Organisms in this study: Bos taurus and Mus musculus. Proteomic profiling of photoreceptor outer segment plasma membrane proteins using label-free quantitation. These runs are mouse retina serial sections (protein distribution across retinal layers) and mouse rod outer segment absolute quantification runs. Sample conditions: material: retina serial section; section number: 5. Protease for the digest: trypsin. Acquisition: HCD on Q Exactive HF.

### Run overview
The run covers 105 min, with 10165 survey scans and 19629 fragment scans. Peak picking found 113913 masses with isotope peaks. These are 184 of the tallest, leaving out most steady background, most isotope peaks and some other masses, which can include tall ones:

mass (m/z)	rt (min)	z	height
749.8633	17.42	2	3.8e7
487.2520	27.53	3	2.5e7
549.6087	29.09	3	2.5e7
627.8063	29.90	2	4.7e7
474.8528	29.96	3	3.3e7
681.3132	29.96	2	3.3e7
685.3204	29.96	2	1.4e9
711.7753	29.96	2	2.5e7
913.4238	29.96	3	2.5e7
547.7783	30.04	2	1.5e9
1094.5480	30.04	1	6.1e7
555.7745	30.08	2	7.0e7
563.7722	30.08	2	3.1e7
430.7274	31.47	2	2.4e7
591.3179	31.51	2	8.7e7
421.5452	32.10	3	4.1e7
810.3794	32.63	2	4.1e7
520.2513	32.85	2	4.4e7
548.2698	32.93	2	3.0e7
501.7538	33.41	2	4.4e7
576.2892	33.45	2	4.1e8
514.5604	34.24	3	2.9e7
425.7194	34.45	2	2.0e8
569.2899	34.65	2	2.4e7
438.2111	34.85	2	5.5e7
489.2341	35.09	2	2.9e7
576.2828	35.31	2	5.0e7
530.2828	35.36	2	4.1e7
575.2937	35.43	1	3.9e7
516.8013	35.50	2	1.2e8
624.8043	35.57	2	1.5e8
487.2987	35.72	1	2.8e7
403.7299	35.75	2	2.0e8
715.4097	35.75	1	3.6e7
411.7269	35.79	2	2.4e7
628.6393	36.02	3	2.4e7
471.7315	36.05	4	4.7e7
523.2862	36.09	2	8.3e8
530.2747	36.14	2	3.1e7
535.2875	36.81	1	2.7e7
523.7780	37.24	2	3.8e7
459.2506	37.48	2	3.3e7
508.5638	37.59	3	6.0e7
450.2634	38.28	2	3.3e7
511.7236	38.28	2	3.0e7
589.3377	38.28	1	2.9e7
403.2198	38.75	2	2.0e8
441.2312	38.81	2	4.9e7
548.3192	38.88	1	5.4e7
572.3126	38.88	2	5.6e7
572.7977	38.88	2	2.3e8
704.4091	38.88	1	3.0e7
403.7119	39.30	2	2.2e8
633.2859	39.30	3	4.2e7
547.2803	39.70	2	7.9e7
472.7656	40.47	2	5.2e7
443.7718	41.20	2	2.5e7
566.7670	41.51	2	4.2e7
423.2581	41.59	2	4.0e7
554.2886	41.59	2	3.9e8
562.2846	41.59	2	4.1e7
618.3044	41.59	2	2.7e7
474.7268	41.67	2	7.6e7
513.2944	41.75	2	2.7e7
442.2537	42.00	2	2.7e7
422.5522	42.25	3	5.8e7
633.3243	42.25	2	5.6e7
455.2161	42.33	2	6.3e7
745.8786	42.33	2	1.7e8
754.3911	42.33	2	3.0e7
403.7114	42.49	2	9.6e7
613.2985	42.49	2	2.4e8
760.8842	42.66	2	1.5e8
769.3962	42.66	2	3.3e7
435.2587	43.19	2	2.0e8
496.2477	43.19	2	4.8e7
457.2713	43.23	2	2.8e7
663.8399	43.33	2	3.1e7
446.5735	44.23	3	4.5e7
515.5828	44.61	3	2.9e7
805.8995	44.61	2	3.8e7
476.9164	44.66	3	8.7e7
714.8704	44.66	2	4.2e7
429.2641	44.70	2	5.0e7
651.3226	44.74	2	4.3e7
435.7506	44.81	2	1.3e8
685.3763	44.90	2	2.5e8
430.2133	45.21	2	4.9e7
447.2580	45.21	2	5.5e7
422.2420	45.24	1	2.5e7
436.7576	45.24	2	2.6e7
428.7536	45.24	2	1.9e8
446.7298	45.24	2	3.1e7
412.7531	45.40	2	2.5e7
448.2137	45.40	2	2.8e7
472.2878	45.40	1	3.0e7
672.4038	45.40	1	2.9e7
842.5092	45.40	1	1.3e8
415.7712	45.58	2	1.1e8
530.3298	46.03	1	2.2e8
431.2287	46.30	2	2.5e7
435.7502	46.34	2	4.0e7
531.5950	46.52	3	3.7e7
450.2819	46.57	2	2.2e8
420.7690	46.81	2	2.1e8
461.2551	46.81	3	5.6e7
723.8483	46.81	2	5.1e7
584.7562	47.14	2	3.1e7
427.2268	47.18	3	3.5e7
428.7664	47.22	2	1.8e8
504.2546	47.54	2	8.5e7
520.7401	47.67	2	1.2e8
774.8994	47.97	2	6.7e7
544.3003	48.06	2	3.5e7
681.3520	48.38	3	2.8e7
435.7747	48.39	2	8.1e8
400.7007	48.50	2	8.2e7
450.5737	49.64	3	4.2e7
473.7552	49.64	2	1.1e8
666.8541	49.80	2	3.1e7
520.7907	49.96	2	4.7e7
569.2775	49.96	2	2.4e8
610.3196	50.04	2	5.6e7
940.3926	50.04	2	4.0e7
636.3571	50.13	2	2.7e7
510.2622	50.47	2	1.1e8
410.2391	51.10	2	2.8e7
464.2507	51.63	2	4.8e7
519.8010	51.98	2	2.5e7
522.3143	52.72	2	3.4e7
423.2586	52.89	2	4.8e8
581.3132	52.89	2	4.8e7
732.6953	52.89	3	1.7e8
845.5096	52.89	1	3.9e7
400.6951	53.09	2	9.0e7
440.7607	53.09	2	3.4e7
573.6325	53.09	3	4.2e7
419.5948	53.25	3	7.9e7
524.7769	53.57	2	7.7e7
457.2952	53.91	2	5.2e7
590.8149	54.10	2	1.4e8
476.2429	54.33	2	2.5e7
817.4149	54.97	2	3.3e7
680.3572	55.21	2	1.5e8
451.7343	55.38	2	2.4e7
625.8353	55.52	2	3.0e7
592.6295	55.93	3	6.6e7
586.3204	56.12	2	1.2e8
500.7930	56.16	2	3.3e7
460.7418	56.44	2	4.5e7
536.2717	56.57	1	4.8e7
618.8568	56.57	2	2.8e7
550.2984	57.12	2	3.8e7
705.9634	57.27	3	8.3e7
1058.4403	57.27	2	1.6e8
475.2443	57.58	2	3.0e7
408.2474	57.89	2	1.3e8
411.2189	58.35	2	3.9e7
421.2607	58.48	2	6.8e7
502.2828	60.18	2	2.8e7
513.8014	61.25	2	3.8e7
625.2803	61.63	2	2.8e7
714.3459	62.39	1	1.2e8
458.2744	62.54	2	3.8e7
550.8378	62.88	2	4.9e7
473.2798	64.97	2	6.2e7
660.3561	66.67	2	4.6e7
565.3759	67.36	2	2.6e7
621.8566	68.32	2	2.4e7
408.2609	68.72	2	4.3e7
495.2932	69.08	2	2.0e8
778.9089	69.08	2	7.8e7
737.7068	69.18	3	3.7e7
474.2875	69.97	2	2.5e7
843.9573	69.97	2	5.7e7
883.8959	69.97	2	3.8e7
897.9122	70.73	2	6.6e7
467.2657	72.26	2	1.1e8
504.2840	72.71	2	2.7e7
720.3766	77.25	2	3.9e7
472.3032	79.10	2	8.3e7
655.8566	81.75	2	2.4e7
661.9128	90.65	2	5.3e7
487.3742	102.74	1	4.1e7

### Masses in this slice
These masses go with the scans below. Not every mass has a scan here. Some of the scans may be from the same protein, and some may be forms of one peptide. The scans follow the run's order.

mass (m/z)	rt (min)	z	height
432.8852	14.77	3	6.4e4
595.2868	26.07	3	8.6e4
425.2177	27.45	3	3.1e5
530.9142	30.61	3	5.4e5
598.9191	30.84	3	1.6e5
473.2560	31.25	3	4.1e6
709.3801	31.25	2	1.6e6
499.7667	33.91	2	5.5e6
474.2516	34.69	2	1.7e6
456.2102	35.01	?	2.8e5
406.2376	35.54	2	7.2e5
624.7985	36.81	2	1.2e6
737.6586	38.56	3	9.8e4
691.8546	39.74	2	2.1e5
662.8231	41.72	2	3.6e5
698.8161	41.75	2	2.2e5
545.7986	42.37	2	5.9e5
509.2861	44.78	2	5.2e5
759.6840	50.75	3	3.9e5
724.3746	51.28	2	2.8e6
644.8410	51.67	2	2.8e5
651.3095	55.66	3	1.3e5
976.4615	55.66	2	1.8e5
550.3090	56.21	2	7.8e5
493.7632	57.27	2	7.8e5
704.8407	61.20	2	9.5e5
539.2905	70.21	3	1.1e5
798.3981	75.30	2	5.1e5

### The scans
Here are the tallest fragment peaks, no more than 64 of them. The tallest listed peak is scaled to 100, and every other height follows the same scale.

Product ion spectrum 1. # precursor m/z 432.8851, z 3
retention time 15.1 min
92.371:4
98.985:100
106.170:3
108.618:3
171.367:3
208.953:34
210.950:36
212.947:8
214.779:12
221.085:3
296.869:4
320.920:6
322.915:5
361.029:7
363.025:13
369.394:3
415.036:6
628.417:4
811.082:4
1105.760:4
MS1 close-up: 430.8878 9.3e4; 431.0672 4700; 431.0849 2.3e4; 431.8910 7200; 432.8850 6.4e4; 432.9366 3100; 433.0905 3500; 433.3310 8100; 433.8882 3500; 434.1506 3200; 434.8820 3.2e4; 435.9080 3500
What it could be: no peptide assigned

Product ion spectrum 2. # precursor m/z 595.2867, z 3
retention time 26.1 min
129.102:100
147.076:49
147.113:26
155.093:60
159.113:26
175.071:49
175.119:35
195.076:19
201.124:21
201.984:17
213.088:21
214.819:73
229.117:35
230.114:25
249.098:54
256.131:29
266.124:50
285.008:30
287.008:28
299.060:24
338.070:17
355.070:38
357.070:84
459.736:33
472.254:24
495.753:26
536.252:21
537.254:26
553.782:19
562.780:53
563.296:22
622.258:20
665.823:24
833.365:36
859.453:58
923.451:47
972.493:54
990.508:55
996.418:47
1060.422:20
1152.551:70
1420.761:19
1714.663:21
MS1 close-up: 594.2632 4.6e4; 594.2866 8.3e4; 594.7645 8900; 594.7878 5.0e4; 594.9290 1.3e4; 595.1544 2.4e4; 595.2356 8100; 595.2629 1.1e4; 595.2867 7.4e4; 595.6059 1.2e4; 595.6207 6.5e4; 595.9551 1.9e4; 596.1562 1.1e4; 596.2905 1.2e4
What it could be: not identified

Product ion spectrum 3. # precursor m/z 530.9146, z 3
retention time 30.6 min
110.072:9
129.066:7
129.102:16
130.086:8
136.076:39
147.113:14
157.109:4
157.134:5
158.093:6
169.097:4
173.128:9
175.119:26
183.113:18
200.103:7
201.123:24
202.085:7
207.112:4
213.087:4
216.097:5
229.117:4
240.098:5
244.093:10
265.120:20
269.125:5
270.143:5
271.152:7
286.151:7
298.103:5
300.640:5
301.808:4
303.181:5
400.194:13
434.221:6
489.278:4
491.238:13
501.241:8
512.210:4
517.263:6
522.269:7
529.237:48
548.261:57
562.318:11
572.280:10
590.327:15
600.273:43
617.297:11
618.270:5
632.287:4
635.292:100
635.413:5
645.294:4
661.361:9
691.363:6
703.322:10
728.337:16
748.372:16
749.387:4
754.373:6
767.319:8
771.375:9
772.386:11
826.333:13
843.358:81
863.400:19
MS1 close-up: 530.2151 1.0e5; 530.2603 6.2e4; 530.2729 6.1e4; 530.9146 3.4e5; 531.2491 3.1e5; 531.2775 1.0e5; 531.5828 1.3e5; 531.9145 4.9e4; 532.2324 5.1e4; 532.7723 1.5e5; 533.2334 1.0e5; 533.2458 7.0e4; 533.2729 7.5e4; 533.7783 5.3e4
What it could be:
- RNEEAQDLSGGMQR	0.99
From: Retinal-specific phospholipid-transporting ATPase ABCA4 (Abca4, O35600)
Peak annotations:
  157.11 y1-H2O
  158.09 y1-NH3
  173.13 internal LS-CO
  175.12 y1
  183.11 internal LS-H2O
  200.10 internal AQ
  201.12 internal LS
  216.10 internal NE-CO
  229.12 internal DL
  244.09 internal NE
  265.12 b4++
  271.15 b2
  286.15 y2-NH3
  300.64 b5++
  303.18 y2
  400.19 b3
  434.22 y3
  491.24 y4
  501.24 a4
  512.21 b4-NH3
  529.24 b4
  548.26 y5
  572.28 a5
  600.27 b5
  618.27 y6-NH3
  635.29 y6
  728.34 b6
  748.37 y7
  826.33 b7-NH3
  843.36 b7
  863.40 y8

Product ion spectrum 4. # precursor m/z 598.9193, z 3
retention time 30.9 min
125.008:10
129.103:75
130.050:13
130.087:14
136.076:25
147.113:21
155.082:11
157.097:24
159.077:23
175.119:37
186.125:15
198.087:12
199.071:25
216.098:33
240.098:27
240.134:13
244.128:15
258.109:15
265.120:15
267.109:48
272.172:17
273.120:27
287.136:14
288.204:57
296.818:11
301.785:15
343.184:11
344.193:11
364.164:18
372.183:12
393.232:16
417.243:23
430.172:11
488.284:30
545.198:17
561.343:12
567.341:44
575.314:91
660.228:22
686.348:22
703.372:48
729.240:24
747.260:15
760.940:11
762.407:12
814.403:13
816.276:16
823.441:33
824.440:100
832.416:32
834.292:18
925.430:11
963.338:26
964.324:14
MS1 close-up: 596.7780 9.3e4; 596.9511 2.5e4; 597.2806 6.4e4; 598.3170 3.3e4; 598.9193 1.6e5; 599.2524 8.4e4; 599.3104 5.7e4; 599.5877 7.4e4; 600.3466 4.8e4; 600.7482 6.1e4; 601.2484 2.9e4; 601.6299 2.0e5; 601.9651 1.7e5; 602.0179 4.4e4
What it could be:
- HEYDDSSEEQSAEIR	0.99
From: Isoform 2 of RNA-binding protein 10 (Rbm10, Q99KG3-2)
Peak annotations:
  136.08 imm(Y)
  159.08 internal SA
  175.12 y1
  198.09 internal QS-H2O
  216.10 internal QS
  240.10 internal EQ-H2O
  258.11 internal EQ
  267.11 b2
  287.14 internal QSA
  288.20 y2
  343.18 y6-H2O++
  417.24 y3
  430.17 b3
  488.28 y4
  545.20 b4
  575.31 y5
  660.23 b5
  686.35 y6-NH3
  703.37 y6
  729.24 b6-H2O
  747.26 b6
  814.40 y7-H2O
  816.28 b7-H2O
  832.42 y7
  834.29 b7
  963.34 b8

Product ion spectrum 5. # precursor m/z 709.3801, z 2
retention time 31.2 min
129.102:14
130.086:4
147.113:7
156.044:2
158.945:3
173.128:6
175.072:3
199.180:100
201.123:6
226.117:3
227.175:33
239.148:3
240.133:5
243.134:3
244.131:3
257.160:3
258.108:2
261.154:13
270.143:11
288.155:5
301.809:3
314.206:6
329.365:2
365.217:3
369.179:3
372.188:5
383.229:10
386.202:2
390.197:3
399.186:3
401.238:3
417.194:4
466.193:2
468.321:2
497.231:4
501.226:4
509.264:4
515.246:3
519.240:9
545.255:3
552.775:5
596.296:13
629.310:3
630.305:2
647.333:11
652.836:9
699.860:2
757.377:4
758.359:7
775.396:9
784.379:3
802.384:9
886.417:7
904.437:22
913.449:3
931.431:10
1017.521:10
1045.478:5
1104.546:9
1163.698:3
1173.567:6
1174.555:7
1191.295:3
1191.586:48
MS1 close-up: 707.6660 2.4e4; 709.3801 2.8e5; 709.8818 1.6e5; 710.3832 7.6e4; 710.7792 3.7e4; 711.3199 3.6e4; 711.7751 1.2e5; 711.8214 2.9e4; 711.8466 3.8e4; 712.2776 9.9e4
What it could be:
- IISSIEQKEENK	0.99
From: 14-3-3 protein epsilon (Ywhae, P62259)
Peak annotations:
  129.10 y1-H2O
  130.09 y1-NH3
  147.11 y1
  173.13 internal IS-CO
  175.07 internal SS
  199.18 a2
  201.12 internal IS
  227.18 b2
  243.13 internal IE
  244.13 y2-NH3
  257.16 internal QK
  258.11 internal EQ
  261.15 y2
  270.14 internal ISS-H2O
  288.16 internal ISS
  314.21 b3
  372.19 y3-H2O
  383.23 b4-H2O
  386.20 internal EQK
  390.20 y3
  401.24 b4
  417.19 internal SSIE
  501.23 y4-H2O
  509.26 y8++
  515.25 internal EQKE
  519.24 y4
  552.78 y9++
  596.30 y10++
  630.31 y5-NH3
  647.33 y5
  652.84 y11++
  757.38 y6-H2O
  758.36 y6-NH3
  775.40 y6
  886.42 y7-H2O
  904.44 y7
  1017.52 y8
  1104.55 y9
  1173.57 y10-H2O
  1174.56 y10-NH3
  1191.59 y10

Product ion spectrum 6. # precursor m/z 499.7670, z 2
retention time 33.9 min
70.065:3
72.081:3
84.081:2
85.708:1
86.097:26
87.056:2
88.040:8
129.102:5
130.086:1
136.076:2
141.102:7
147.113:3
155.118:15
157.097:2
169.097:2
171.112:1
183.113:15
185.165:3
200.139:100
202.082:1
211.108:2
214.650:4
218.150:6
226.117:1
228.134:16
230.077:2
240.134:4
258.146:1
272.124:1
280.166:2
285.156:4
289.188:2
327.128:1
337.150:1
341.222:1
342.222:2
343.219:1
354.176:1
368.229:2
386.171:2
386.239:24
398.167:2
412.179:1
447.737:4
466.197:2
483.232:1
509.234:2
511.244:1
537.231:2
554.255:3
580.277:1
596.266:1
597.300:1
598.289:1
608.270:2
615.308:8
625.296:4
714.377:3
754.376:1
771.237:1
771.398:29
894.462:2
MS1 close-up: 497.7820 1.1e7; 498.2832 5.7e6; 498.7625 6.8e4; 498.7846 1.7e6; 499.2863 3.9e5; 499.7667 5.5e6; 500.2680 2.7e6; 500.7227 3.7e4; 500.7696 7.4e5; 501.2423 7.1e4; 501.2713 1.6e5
What it could be:
- NIGVDNPAAK	0.99
From: T-complex protein 1 subunit beta (Cct2, P80314)
Peak annotations:
  70.07 imm(P)
  72.08 imm(V)
  84.08 imm(K-NH3)
  86.10 imm(L/I)
  87.06 a1
  88.04 imm(D)
  129.10 y1-H2O
  130.09 y1-NH3
  141.10 internal PA-CO
  147.11 y1
  157.10 internal GV
  169.10 internal PA
  171.11 internal IG
  200.14 a2
  202.08 internal DN-CO
  211.11 b2-NH3
  218.15 y2
  228.13 b2
  230.08 internal DN
  240.13 internal PAA
  272.12 internal GVD
  285.16 b3
  289.19 y3
  327.13 internal DNP
  354.18 internal NPAA
  368.23 y4-H2O
  386.24 y4
  398.17 internal DNPA
  596.27 b6-NH3
  597.30 y6-H2O
  615.31 y6
  714.38 y7
  754.38 y8-NH3
  771.40 y8

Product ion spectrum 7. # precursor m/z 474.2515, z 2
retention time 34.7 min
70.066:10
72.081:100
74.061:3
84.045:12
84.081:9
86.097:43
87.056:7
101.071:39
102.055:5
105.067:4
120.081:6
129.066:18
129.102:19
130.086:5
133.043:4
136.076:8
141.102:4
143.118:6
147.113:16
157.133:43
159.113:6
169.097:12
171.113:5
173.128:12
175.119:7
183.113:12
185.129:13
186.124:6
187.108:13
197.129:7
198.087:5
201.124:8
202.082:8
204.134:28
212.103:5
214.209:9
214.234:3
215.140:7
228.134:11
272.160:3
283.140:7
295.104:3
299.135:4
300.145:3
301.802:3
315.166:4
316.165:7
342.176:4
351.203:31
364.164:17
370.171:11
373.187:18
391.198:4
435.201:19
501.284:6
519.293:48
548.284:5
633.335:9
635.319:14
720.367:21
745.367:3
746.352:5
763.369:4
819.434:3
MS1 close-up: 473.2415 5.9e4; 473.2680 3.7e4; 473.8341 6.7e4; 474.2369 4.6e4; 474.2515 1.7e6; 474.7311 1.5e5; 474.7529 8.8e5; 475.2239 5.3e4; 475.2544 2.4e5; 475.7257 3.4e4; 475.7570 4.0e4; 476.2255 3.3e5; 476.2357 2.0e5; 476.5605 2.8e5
What it could be:
- GAVSNPAFGK	0.99
From: Solute carrier organic anion transporter family member 4A1 (Slco4a1, Q8K078)
Peak annotations:
  70.07 imm(P)
  72.08 imm(V)
  84.08 imm(K-NH3)
  87.06 imm(N)
  101.07 a2
  120.08 imm(F)
  129.07 b2
  129.10 y1-H2O
  130.09 y1-NH3
  141.10 internal PA-CO
  143.12 internal AV-CO
  147.11 y1
  169.10 internal PA
  171.11 internal AV
  186.12 y2-H2O
  187.11 y2-NH3
  202.08 internal SN
  204.13 y2
  212.10 internal NP
  228.13 b3
  283.14 internal NPA
  299.14 internal SNP
  315.17 b4
  316.17 internal PAF
  351.20 y3
  370.17 internal SNPA
  373.19 internal PAFG
  519.29 y5
  633.34 y6
  720.37 y7
  819.43 y8

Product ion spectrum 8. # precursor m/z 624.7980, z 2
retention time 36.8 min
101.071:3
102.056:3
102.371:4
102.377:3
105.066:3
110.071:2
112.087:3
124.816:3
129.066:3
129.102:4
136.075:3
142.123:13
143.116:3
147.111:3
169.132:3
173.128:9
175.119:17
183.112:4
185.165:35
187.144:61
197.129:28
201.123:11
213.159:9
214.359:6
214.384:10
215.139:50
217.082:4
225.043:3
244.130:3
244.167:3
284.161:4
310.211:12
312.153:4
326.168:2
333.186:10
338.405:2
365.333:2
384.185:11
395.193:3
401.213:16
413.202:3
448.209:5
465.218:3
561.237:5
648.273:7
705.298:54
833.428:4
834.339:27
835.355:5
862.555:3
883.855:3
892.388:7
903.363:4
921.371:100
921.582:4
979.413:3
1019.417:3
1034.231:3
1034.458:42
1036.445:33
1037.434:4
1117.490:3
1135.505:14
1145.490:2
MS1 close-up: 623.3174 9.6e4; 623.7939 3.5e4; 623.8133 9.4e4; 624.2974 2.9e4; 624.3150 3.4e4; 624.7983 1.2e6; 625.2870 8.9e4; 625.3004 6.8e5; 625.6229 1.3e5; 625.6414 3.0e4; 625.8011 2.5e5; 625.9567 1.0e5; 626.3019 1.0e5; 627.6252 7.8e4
What it could be:
- ITISEGSC(+57.02)PER	0.99
From: Poly(rC)-binding protein 4 (Pcbp4, P57724)
Peak annotations:
  102.06 imm(E)
  112.09 imm(R-NH3)
  173.13 internal IS-CO
  175.12 y1
  183.11 internal IS-H2O
  187.14 a2
  197.13 b2-H2O
  201.12 internal IS
  215.14 b2
  217.08 internal SE
  310.21 b3-H2O
  384.19 y3-NH3
  401.21 y3
  561.24 y4
  648.27 y5
  705.30 y6
  834.34 y7
  903.36 y8-H2O
  921.37 y8
  1034.46 y9
  1117.49 y10-H2O
  1135.51 y10

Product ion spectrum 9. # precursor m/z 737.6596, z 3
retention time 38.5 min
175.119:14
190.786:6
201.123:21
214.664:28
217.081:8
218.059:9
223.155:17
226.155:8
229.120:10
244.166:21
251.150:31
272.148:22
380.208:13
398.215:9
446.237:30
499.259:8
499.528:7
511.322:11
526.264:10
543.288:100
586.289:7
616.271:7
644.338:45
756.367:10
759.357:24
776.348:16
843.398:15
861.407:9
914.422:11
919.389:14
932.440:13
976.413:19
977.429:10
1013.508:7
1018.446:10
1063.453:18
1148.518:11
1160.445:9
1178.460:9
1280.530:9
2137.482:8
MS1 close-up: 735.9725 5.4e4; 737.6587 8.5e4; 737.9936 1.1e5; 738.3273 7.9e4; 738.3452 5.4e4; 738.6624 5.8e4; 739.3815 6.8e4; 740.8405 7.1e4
What it could be:
- HLFTSTSSATDSGC(+57.02)DTPPSSR	0.99
From: Solute carrier organic anion transporter family member 4A1 (Slco4a1, Q8K078)
Peak annotations:
  175.12 y1
  217.08 internal TD
  218.06 internal GC(+57.02)
  223.16 a2
  251.15 b2
  272.15 y5++
  380.21 b3-H2O
  398.22 b3
  446.24 y4
  499.26 b4
  526.26 y5-NH3
  543.29 y5
  586.29 b5
  644.34 y6
  756.37 b7-H2O
  759.36 y7
  843.40 b8-H2O
  861.41 b8
  914.42 b9-H2O
  919.39 y8
  932.44 b9
  976.41 y9
  1063.45 y10
  1148.52 b11
  1160.45 y11-H2O
  1178.46 y11

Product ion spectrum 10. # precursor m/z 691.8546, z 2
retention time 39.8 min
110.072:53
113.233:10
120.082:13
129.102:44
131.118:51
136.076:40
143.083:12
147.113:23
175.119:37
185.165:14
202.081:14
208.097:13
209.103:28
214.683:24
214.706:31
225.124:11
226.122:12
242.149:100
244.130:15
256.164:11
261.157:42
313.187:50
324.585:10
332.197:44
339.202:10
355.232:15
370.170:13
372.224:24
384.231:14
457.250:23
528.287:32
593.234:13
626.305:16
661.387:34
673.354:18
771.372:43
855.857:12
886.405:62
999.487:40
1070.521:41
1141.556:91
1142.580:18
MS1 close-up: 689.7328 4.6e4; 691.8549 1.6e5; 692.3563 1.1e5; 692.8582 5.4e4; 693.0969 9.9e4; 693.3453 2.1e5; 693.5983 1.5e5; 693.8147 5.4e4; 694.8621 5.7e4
What it could be:
- LQAALDNEAGGRPA	0.99
From: Heterogeneous nuclear ribonucleoprotein U (Hnrnpu, Q8VEK3)
Peak annotations:
  225.12 b2-NH3
  242.15 b2
  256.16 internal AAL
  313.19 b3
  457.25 y5
  528.29 y6
  626.31 y13-H2O++
  771.37 y8
  886.41 y9
  999.49 y10
  1070.52 y11
  1141.56 y12

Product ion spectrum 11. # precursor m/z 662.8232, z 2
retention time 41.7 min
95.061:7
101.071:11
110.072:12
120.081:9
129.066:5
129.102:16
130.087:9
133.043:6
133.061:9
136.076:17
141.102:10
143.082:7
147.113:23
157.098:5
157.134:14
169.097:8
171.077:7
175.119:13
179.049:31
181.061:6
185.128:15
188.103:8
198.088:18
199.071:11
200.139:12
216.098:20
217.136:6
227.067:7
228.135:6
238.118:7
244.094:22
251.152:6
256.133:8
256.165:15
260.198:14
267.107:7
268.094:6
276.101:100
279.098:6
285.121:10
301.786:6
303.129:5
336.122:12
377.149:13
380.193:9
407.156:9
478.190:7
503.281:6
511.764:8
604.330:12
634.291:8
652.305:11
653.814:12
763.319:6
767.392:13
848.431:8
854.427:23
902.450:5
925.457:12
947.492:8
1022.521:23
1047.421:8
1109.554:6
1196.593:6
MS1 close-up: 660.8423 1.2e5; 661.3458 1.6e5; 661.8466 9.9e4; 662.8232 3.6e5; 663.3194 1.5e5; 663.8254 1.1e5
What it could be:
- QSSPASYTNELK	0.99
From: LIM domain and actin-binding protein 1 (Lima1, Q9ERG0)
Peak annotations:
  101.07 a1
  129.10 y1-H2O
  130.09 y1-NH3
  136.08 imm(Y)
  147.11 y1
  188.10 a2
  198.09 b2-H2O
  199.07 b2-NH3
  216.10 b2
  260.20 y2
  285.12 b3-H2O
  303.13 b3
  503.28 y4
  511.76 y9++
  604.33 y5
  653.81 p-H2O++
  767.39 y6
  854.43 y7
  925.46 y8
  1022.52 y9
  1047.42 b10-H2O
  1109.55 y10
  1196.59 y11

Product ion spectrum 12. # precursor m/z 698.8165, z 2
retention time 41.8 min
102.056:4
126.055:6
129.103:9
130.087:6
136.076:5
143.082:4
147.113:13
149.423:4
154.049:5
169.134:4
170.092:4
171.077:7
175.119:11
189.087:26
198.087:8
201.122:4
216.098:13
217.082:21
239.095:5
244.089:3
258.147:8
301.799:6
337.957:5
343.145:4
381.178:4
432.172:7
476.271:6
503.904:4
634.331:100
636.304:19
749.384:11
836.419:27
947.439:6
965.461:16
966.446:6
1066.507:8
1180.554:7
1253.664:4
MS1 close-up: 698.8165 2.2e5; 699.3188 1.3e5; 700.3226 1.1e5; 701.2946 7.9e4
What it could be:
- SENTESIC(+57.02)SLEK	0.99
From: UPF3 regulator of nonsense transcripts homolog B (yeast) (Upf3b, Q3ULL6)
Peak annotations:
  102.06 imm(E)
  129.10 y1-H2O
  130.09 y1-NH3
  147.11 y1
  189.09 a2
  198.09 internal NT-H2O
  201.12 internal SI
  216.10 internal NT
  217.08 b2
  258.15 y2-H2O
  432.17 b4
  476.27 y4
  636.30 y5
  749.38 y6
  836.42 y7
  965.46 y8
  1066.51 y9
  1180.55 y10

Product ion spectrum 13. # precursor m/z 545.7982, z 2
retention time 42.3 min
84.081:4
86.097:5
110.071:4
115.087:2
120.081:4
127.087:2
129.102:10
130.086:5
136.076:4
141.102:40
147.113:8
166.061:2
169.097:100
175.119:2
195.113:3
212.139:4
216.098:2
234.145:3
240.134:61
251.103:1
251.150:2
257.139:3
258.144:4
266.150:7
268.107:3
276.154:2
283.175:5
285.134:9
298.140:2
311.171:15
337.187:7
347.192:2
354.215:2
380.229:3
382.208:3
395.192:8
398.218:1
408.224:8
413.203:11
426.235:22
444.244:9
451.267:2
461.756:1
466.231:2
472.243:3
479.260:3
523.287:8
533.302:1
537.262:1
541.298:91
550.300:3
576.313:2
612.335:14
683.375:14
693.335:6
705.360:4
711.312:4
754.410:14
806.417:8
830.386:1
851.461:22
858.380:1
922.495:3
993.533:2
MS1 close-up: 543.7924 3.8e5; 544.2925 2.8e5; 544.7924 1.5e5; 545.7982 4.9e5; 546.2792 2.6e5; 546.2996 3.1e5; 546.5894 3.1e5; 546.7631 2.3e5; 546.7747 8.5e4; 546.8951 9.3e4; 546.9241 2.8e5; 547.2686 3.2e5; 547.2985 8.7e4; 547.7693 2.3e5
What it could be: no confident match

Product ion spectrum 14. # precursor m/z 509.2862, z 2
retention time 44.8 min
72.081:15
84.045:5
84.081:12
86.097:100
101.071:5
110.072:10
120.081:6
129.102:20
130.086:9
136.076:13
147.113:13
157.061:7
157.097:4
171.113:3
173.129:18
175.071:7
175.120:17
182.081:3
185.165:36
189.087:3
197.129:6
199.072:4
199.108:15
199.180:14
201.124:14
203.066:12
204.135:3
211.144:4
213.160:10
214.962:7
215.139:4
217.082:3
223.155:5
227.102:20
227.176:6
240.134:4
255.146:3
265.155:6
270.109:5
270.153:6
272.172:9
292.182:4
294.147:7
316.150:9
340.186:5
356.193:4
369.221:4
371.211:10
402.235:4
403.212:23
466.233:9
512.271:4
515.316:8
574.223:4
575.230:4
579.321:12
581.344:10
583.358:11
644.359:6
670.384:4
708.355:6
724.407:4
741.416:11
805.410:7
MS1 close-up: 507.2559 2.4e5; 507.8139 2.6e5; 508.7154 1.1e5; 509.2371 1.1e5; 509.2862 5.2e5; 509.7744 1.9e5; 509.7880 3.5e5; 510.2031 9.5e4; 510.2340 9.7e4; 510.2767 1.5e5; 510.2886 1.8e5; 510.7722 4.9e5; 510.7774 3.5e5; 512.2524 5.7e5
What it could be:
- IVPEITAM(+15.99)K	0.99
From: DNA topoisomerase 2-beta (Top2b, Q64511)
Peak annotations:
  72.08 imm(V)
  84.05 imm(E-H2O)
  84.08 imm(K-NH3)
  86.10 imm(L/I)
  129.10 y1-H2O
  130.09 y1-NH3
  147.11 y1
  185.17 a2
  213.16 b2
  294.15 y2
  340.19 internal PEI
  371.21 y7-CH4SO++
  402.24 y4-CH4SO
  403.21 y7++
  466.23 y4
  512.27 internal PEITA
  515.32 y5-CH4SO
  579.32 y5
  644.36 y6-CH4SO
  708.36 y6
  741.42 y7-CH4SO
  805.41 y7

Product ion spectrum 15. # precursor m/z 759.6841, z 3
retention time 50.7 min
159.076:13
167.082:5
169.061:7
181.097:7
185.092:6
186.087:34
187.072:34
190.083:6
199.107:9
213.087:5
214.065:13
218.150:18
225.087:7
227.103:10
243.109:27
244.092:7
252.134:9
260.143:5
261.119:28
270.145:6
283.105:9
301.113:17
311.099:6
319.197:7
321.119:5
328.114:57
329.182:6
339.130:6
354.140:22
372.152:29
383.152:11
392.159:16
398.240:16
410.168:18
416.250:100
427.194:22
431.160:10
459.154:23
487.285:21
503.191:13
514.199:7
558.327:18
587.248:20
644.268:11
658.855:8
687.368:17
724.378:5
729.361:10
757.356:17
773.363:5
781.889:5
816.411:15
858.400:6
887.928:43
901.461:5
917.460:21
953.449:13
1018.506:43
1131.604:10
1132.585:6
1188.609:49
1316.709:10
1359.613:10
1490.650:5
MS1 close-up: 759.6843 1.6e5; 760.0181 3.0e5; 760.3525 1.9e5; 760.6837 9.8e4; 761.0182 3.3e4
What it could be:
- ADGQMPDDMKGITTEEAAPTAK	0.99
From: Rhodopsin kinase GRK1 (Grk1, Q9WVL4)
Peak annotations:
  159.08 a2
  169.06 b2-H2O
  181.10 internal PT-H2O
  185.09 internal PD-CO
  186.09 internal GQ
  187.07 b2
  199.11 internal PT
  213.09 internal PD
  218.15 y2
  244.09 b3
  252.13 internal APT-H2O
  260.14 internal MK
  270.15 internal APT
  301.11 internal DGQ
  319.20 y3
  328.11 internal PDD
  354.14 b4-H2O
  372.15 b4
  398.24 y4-H2O
  416.25 y4
  459.15 internal MPDD
  487.29 y5
  503.19 b5
  558.33 y6
  587.25 internal PDDMK
  644.27 internal PDDMKG
  658.86 y13++
  687.37 y7
  724.38 y14++
  781.89 y15++
  816.41 y8
  887.93 y17++
  917.46 y9
  953.45 y18++
  1018.51 y10
  1188.61 y12
  1316.71 y13

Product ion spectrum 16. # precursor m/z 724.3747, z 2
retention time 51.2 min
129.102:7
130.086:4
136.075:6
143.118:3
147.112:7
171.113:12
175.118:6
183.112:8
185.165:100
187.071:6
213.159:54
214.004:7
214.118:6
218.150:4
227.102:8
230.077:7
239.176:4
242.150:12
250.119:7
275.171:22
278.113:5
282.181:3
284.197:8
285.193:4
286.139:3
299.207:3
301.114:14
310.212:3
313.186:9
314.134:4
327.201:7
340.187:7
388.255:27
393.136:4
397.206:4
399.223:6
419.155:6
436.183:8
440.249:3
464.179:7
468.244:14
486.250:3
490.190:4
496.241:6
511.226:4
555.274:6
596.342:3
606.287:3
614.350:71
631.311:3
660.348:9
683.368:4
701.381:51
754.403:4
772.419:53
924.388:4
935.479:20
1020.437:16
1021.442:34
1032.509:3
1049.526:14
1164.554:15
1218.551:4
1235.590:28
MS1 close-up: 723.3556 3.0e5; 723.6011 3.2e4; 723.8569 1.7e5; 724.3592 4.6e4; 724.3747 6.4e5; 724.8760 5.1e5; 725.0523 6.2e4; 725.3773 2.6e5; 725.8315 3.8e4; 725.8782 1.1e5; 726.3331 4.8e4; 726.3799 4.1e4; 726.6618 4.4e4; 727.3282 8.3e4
What it could be:
- LVADNYASPELGAK	0.99
From: Retinol-binding protein 3 (Rbp3, P49194)
Peak annotations:
  129.10 y1-H2O
  130.09 y1-NH3
  136.08 imm(Y)
  143.12 internal VA-CO
  147.11 y1
  171.11 internal VA
  185.17 a2
  187.07 internal AD
  213.16 b2
  218.15 y2
  227.10 internal PE
  230.08 internal DN
  242.15 internal LGA
  250.12 internal NY-CO
  275.17 y3
  278.11 internal NY
  284.20 b3
  286.14 internal VAD
  301.11 internal ADN
  314.13 internal SPE
  340.19 internal PEL
  388.26 y4
  397.21 internal PELG
  399.22 b4
  436.18 internal NYAS
  464.18 internal ADNY
  468.24 y9++
  496.24 b5-NH3
  596.34 y6-H2O
  614.35 y6
  683.37 y7-H2O
  701.38 y7
  754.40 y8-H2O
  772.42 y8
  935.48 y9
  1049.53 y10
  1164.55 y11
  1218.55 y12-NH3
  1235.59 y12

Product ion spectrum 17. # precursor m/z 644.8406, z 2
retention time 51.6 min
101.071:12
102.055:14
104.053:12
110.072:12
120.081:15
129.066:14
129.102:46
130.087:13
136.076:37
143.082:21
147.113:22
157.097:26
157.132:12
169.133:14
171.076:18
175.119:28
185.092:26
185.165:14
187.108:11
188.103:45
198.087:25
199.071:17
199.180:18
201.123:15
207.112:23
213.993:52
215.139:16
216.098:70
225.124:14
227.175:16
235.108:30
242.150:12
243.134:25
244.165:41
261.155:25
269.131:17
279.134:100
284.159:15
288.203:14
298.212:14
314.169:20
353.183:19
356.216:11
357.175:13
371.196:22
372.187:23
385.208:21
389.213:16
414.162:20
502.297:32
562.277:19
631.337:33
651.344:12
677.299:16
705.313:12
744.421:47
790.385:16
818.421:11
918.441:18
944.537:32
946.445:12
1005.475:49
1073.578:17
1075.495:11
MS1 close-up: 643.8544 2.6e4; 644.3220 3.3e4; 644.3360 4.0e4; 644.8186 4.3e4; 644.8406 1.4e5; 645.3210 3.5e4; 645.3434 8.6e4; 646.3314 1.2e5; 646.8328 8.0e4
What it could be:
- NTESIIELQNK	0.99
From: Tubby protein (Tub, P50586)
Peak annotations:
  101.07 imm(Q)
  102.06 imm(E)
  129.10 y1-H2O
  130.09 y1-NH3
  147.11 y1
  188.10 a2
  198.09 b2-H2O
  199.07 b2-NH3
  216.10 b2
  261.16 y2
  356.22 internal IIE
  372.19 y3-NH3
  389.21 y3
  414.16 b4-H2O
  502.30 y4
  631.34 y5
  744.42 y6
  944.54 y8
  1073.58 y9

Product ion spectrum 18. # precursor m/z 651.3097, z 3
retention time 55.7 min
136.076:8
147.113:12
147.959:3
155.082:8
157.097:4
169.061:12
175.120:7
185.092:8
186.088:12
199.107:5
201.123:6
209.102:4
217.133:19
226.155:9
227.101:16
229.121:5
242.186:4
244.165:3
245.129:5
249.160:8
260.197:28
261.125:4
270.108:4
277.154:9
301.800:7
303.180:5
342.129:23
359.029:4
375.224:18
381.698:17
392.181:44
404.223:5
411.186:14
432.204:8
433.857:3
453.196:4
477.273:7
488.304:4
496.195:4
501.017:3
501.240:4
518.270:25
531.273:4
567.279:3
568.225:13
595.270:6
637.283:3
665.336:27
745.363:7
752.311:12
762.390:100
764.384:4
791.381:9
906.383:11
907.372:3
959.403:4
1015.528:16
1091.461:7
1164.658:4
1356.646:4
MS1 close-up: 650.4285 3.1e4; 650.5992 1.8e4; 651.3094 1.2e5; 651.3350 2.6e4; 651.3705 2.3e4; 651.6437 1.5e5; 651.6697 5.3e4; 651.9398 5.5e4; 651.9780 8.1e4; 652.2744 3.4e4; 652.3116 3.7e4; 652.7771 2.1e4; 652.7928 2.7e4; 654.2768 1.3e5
What it could be:
- GQPSPEPEDPGVPFNTGAR	0.99
From: Retinal-specific phospholipid-transporting ATPase ABCA4 (Abca4, O35600)
Peak annotations:
  169.06 b2-NH3
  175.12 y1
  186.09 b2
  270.11 internal DPG
  303.18 y3
  342.13 internal PED
  381.70 y7++
  404.22 y4
  411.19 internal PSPE
  453.20 internal PEPE
  501.24 y5-NH3
  518.27 y5
  568.23 internal PEPED
  595.27 internal PEDPGV
  637.28 internal PSPEPE
  665.34 y6
  745.36 y7-NH3
  762.39 y7
  1015.53 y10
  1091.46 b11
  1356.65 y13

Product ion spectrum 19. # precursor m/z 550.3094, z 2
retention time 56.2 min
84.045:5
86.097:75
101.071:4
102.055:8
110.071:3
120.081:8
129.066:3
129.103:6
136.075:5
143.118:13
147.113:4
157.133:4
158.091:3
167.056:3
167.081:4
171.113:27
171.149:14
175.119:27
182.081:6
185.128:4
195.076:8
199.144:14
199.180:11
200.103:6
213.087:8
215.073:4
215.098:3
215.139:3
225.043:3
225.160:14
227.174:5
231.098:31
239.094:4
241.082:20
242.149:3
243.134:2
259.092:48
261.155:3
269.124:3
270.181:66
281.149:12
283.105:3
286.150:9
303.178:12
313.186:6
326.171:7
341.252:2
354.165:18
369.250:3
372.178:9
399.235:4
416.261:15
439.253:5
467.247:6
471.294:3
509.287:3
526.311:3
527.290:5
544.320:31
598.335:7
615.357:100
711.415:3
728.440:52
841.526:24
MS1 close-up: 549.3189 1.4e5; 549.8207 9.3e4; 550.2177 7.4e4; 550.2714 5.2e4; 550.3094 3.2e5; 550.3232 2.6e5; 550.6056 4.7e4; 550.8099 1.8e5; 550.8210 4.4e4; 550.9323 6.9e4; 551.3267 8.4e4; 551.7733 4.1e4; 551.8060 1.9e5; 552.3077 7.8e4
What it could be:
- EELLAQIQR	0.99
From: Retinol-binding protein 3 (Rbp3, P49194)
Peak annotations:
  84.05 imm(E-H2O)
  86.10 imm(L/I)
  101.07 imm(Q)
  102.06 a1
  157.13 internal LA-CO
  158.09 y1-NH3
  175.12 y1
  185.13 internal LA
  199.18 internal LL-CO
  200.10 internal AQ
  215.14 internal EL-CO
  227.17 internal LL
  231.10 a2
  241.08 b2-H2O
  242.15 internal QI
  243.13 internal EL
  259.09 b2
  286.15 y2-NH3
  303.18 y2
  313.19 internal LAQ
  354.17 b3-H2O
  372.18 b3
  399.24 y3-NH3
  416.26 y3
  467.25 b4-H2O
  526.31 y4-H2O
  527.29 y4-NH3
  544.32 y4
  598.34 y5-NH3
  615.36 y5
  711.42 y6-NH3
  728.44 y6
  841.53 y7

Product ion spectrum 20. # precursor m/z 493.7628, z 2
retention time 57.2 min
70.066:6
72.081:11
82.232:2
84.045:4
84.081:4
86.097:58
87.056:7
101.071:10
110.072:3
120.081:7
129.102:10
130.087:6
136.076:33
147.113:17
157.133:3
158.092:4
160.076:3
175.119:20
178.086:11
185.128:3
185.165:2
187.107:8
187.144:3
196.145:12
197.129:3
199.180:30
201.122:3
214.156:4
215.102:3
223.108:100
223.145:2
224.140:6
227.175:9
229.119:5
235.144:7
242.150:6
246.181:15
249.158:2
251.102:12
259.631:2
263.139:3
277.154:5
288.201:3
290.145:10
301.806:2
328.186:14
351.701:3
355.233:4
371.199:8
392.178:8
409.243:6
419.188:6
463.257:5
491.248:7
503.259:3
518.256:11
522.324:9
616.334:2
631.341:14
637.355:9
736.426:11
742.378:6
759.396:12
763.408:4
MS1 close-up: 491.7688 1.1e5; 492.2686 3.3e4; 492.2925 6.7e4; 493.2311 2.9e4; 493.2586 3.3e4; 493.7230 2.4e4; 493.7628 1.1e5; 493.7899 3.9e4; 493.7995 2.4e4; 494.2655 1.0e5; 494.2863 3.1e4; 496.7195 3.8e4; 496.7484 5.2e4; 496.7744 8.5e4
What it could be:
- SYVDLYVK	0.99
From: DNA topoisomerase 2-beta (Top2b, Q64511)
Peak annotations:
  72.08 imm(V)
  84.08 imm(K-NH3)
  86.10 imm(L/I)
  129.10 y1-H2O
  130.09 y1-NH3
  136.08 imm(Y)
  147.11 y1
  187.11 internal VD-CO
  201.12 internal DL-CO
  215.10 internal VD
  223.11 a2
  229.12 internal DL
  235.14 internal YV-CO
  246.18 y2
  249.16 internal LY-CO
  251.10 b2
  263.14 internal YV
  277.15 internal LY
  328.19 internal VDL
  392.18 internal DLY
  409.24 y3
  491.25 internal YVDL
  522.32 y4
  637.36 y5
  736.43 y6

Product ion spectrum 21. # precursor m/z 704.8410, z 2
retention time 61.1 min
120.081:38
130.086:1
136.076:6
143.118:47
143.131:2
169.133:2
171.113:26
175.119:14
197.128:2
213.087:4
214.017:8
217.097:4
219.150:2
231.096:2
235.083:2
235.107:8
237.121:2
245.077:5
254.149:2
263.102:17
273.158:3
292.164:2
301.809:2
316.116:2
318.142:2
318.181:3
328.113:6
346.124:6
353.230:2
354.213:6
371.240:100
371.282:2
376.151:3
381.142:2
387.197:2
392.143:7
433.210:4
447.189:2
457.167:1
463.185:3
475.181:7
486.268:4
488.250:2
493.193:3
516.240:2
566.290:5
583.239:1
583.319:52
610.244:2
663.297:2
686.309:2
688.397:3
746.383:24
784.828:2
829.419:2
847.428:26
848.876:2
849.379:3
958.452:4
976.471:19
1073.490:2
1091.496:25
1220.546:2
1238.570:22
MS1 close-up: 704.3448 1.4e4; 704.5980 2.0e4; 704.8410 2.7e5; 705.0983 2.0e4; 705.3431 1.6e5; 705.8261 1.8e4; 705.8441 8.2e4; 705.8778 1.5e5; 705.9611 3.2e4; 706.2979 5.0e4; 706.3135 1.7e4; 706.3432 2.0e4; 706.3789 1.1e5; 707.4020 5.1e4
What it could be:
- AVFDETYPDPVR	0.99
From: Alanine--tRNA ligase, cytoplasmic (Aars1, Q8BGQ7)
Peak annotations:
  120.08 imm(F)
  136.08 imm(Y)
  143.12 a2
  169.13 internal PV-CO
  171.11 b2
  175.12 y1
  197.13 internal PV
  213.09 internal PD
  231.10 internal ET
  235.11 internal FD-CO
  245.08 internal DE
  263.10 internal FD
  318.18 b3
  328.11 internal DET-H2O
  346.12 internal DET
  353.23 y3-H2O
  354.21 y3-NH3
  371.24 y3
  376.15 internal YPD
  392.14 internal FDE
  433.21 b4
  486.27 y4
  493.19 internal FDET
  566.29 y5-NH3
  583.32 y5
  663.30 b6
  746.38 y6
  829.42 y7-H2O
  847.43 y7
  976.47 y8
  1073.49 y9-H2O
  1091.50 y9
  1220.55 y10-H2O
  1238.57 y10

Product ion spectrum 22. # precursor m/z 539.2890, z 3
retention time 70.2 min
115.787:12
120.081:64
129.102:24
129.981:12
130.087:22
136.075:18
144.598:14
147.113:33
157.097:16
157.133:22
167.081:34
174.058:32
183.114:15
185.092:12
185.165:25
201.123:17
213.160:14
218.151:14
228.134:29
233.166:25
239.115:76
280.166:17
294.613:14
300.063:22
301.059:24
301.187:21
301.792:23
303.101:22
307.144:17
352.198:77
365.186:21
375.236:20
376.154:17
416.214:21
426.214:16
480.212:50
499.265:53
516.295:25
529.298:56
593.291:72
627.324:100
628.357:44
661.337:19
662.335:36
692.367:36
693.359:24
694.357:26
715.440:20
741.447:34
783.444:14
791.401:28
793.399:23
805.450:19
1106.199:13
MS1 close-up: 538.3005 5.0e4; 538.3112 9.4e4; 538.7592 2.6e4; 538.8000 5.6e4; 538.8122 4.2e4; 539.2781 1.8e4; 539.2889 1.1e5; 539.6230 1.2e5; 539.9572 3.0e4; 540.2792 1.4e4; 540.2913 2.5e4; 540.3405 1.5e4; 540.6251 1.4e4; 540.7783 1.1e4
What it could be:
- THLFQPSLVLDM(+15.99)AK	0.99
From: Retinol-binding protein 3 (Rbp3, P49194)
Peak annotations:
  120.08 imm(F)
  129.10 y1-H2O
  130.09 y1-NH3
  147.11 y1
  157.10 internal PS-CO
  167.08 internal PS-H2O
  185.09 internal PS
  185.17 internal LV-CO
  201.12 y2-NH3
  213.16 internal LV
  218.15 y2
  239.12 b2
  301.19 y3-CH4SO
  352.20 b3
  365.19 y3
  376.15 internal LDM(+15.99)
  416.21 y4-CH4SO
  480.21 y4
  499.27 b4
  529.30 y5-CH4SO
  593.29 y5
  627.32 b5
  692.37 y6
  741.45 y7-CH4SO
  793.40 b7-H2O
  805.45 y7

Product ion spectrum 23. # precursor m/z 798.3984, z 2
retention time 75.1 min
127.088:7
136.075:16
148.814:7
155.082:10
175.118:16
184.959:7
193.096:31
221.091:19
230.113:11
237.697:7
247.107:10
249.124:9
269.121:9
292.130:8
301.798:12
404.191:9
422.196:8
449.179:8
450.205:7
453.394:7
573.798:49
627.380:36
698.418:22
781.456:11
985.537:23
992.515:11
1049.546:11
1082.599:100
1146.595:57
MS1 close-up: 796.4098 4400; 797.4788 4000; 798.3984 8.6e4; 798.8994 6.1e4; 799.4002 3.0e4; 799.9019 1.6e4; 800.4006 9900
What it could be:
- GYAGTPGFM(+15.99)APELLR	0.99
From: Rhodopsin kinase GRK1 (Grk1, Q9WVL4)
Peak annotations:
  127.09 internal PG-CO
  136.08 imm(Y)
  155.08 internal PG
  175.12 y1
  193.10 a2
  221.09 b2
  230.11 internal AGT
  292.13 b3
  450.21 b5
  573.80 y10++
  627.38 y5
  698.42 y6
  781.46 y7-CH4SO
  985.54 y9-CH4SO
  992.52 y8
  1049.55 y9
  1082.60 y10-CH4SO
  1146.60 y10

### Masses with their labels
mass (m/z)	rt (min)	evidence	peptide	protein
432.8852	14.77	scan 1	unknown	-
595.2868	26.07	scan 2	unknown	-
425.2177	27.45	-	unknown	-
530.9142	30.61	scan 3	RNEEAQDLSGGMQR	Abca4
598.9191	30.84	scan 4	HEYDDSSEEQSAEIR	Rbm10
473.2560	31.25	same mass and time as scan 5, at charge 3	IISSIEQKEENK	Ywhae
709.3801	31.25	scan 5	IISSIEQKEENK	Ywhae
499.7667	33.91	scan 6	NIGVDNPAAK	Cct2
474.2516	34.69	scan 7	GAVSNPAFGK	Slco4a1
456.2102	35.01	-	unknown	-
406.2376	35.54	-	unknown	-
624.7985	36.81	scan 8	ITISEGSC(+57.02)PER	Pcbp4
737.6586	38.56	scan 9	HLFTSTSSATDSGC(+57.02)DTPPSSR	Slco4a1
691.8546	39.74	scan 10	LQAALDNEAGGRPA	Hnrnpu
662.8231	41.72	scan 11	QSSPASYTNELK	Lima1
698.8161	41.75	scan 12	SENTESIC(+57.02)SLEK	Upf3b
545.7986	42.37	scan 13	unknown	-
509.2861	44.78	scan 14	IVPEITAM(+15.99)K	Top2b
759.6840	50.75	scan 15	ADGQMPDDMKGITTEEAAPTAK	Grk1
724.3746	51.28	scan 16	LVADNYASPELGAK	Rbp3
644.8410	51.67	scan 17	NTESIIELQNK	Tub
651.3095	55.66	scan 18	GQPSPEPEDPGVPFNTGAR	Abca4
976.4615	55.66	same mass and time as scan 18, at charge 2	GQPSPEPEDPGVPFNTGAR	Abca4
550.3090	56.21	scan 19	EELLAQIQR	Rbp3
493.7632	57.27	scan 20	SYVDLYVK	Top2b
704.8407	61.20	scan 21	AVFDETYPDPVR	Aars1
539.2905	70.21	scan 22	THLFQPSLVLDM(+15.99)AK	Rbp3
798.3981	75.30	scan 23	GYAGTPGFM(+15.99)APELLR	Grk1

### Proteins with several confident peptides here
- Scans 3 and 18: 2 peptides of Retinal-specific phospholipid-transporting ATPase ABCA4 (Abca4, O35600). These scans cover residues 1055-1068 and 1330-1348 of its 2310 residues.
- Scans 7 and 9: 2 peptides of Solute carrier organic anion transporter family member 4A1 (Slco4a1, Q8K078). These scans cover residues 17-37 and 360-369 of its 723 residues.
- Scans 14 and 20: 2 peptides of DNA topoisomerase 2-beta (Top2b, Q64511). These scans cover residues 278-285 and 1230-1238 of its 1612 residues.
- Scans 15 and 23: 2 peptides of Rhodopsin kinase GRK1 (Grk1, Q9WVL4). These scans cover residues 351-365 and 536-557 of its 564 residues.
- Scans 16, 19 and 22: 3 peptides of Retinol-binding protein 3 (Rbp3, P49194). These scans cover residues 20-33, 111-119 and 945-958 of its 1234 residues.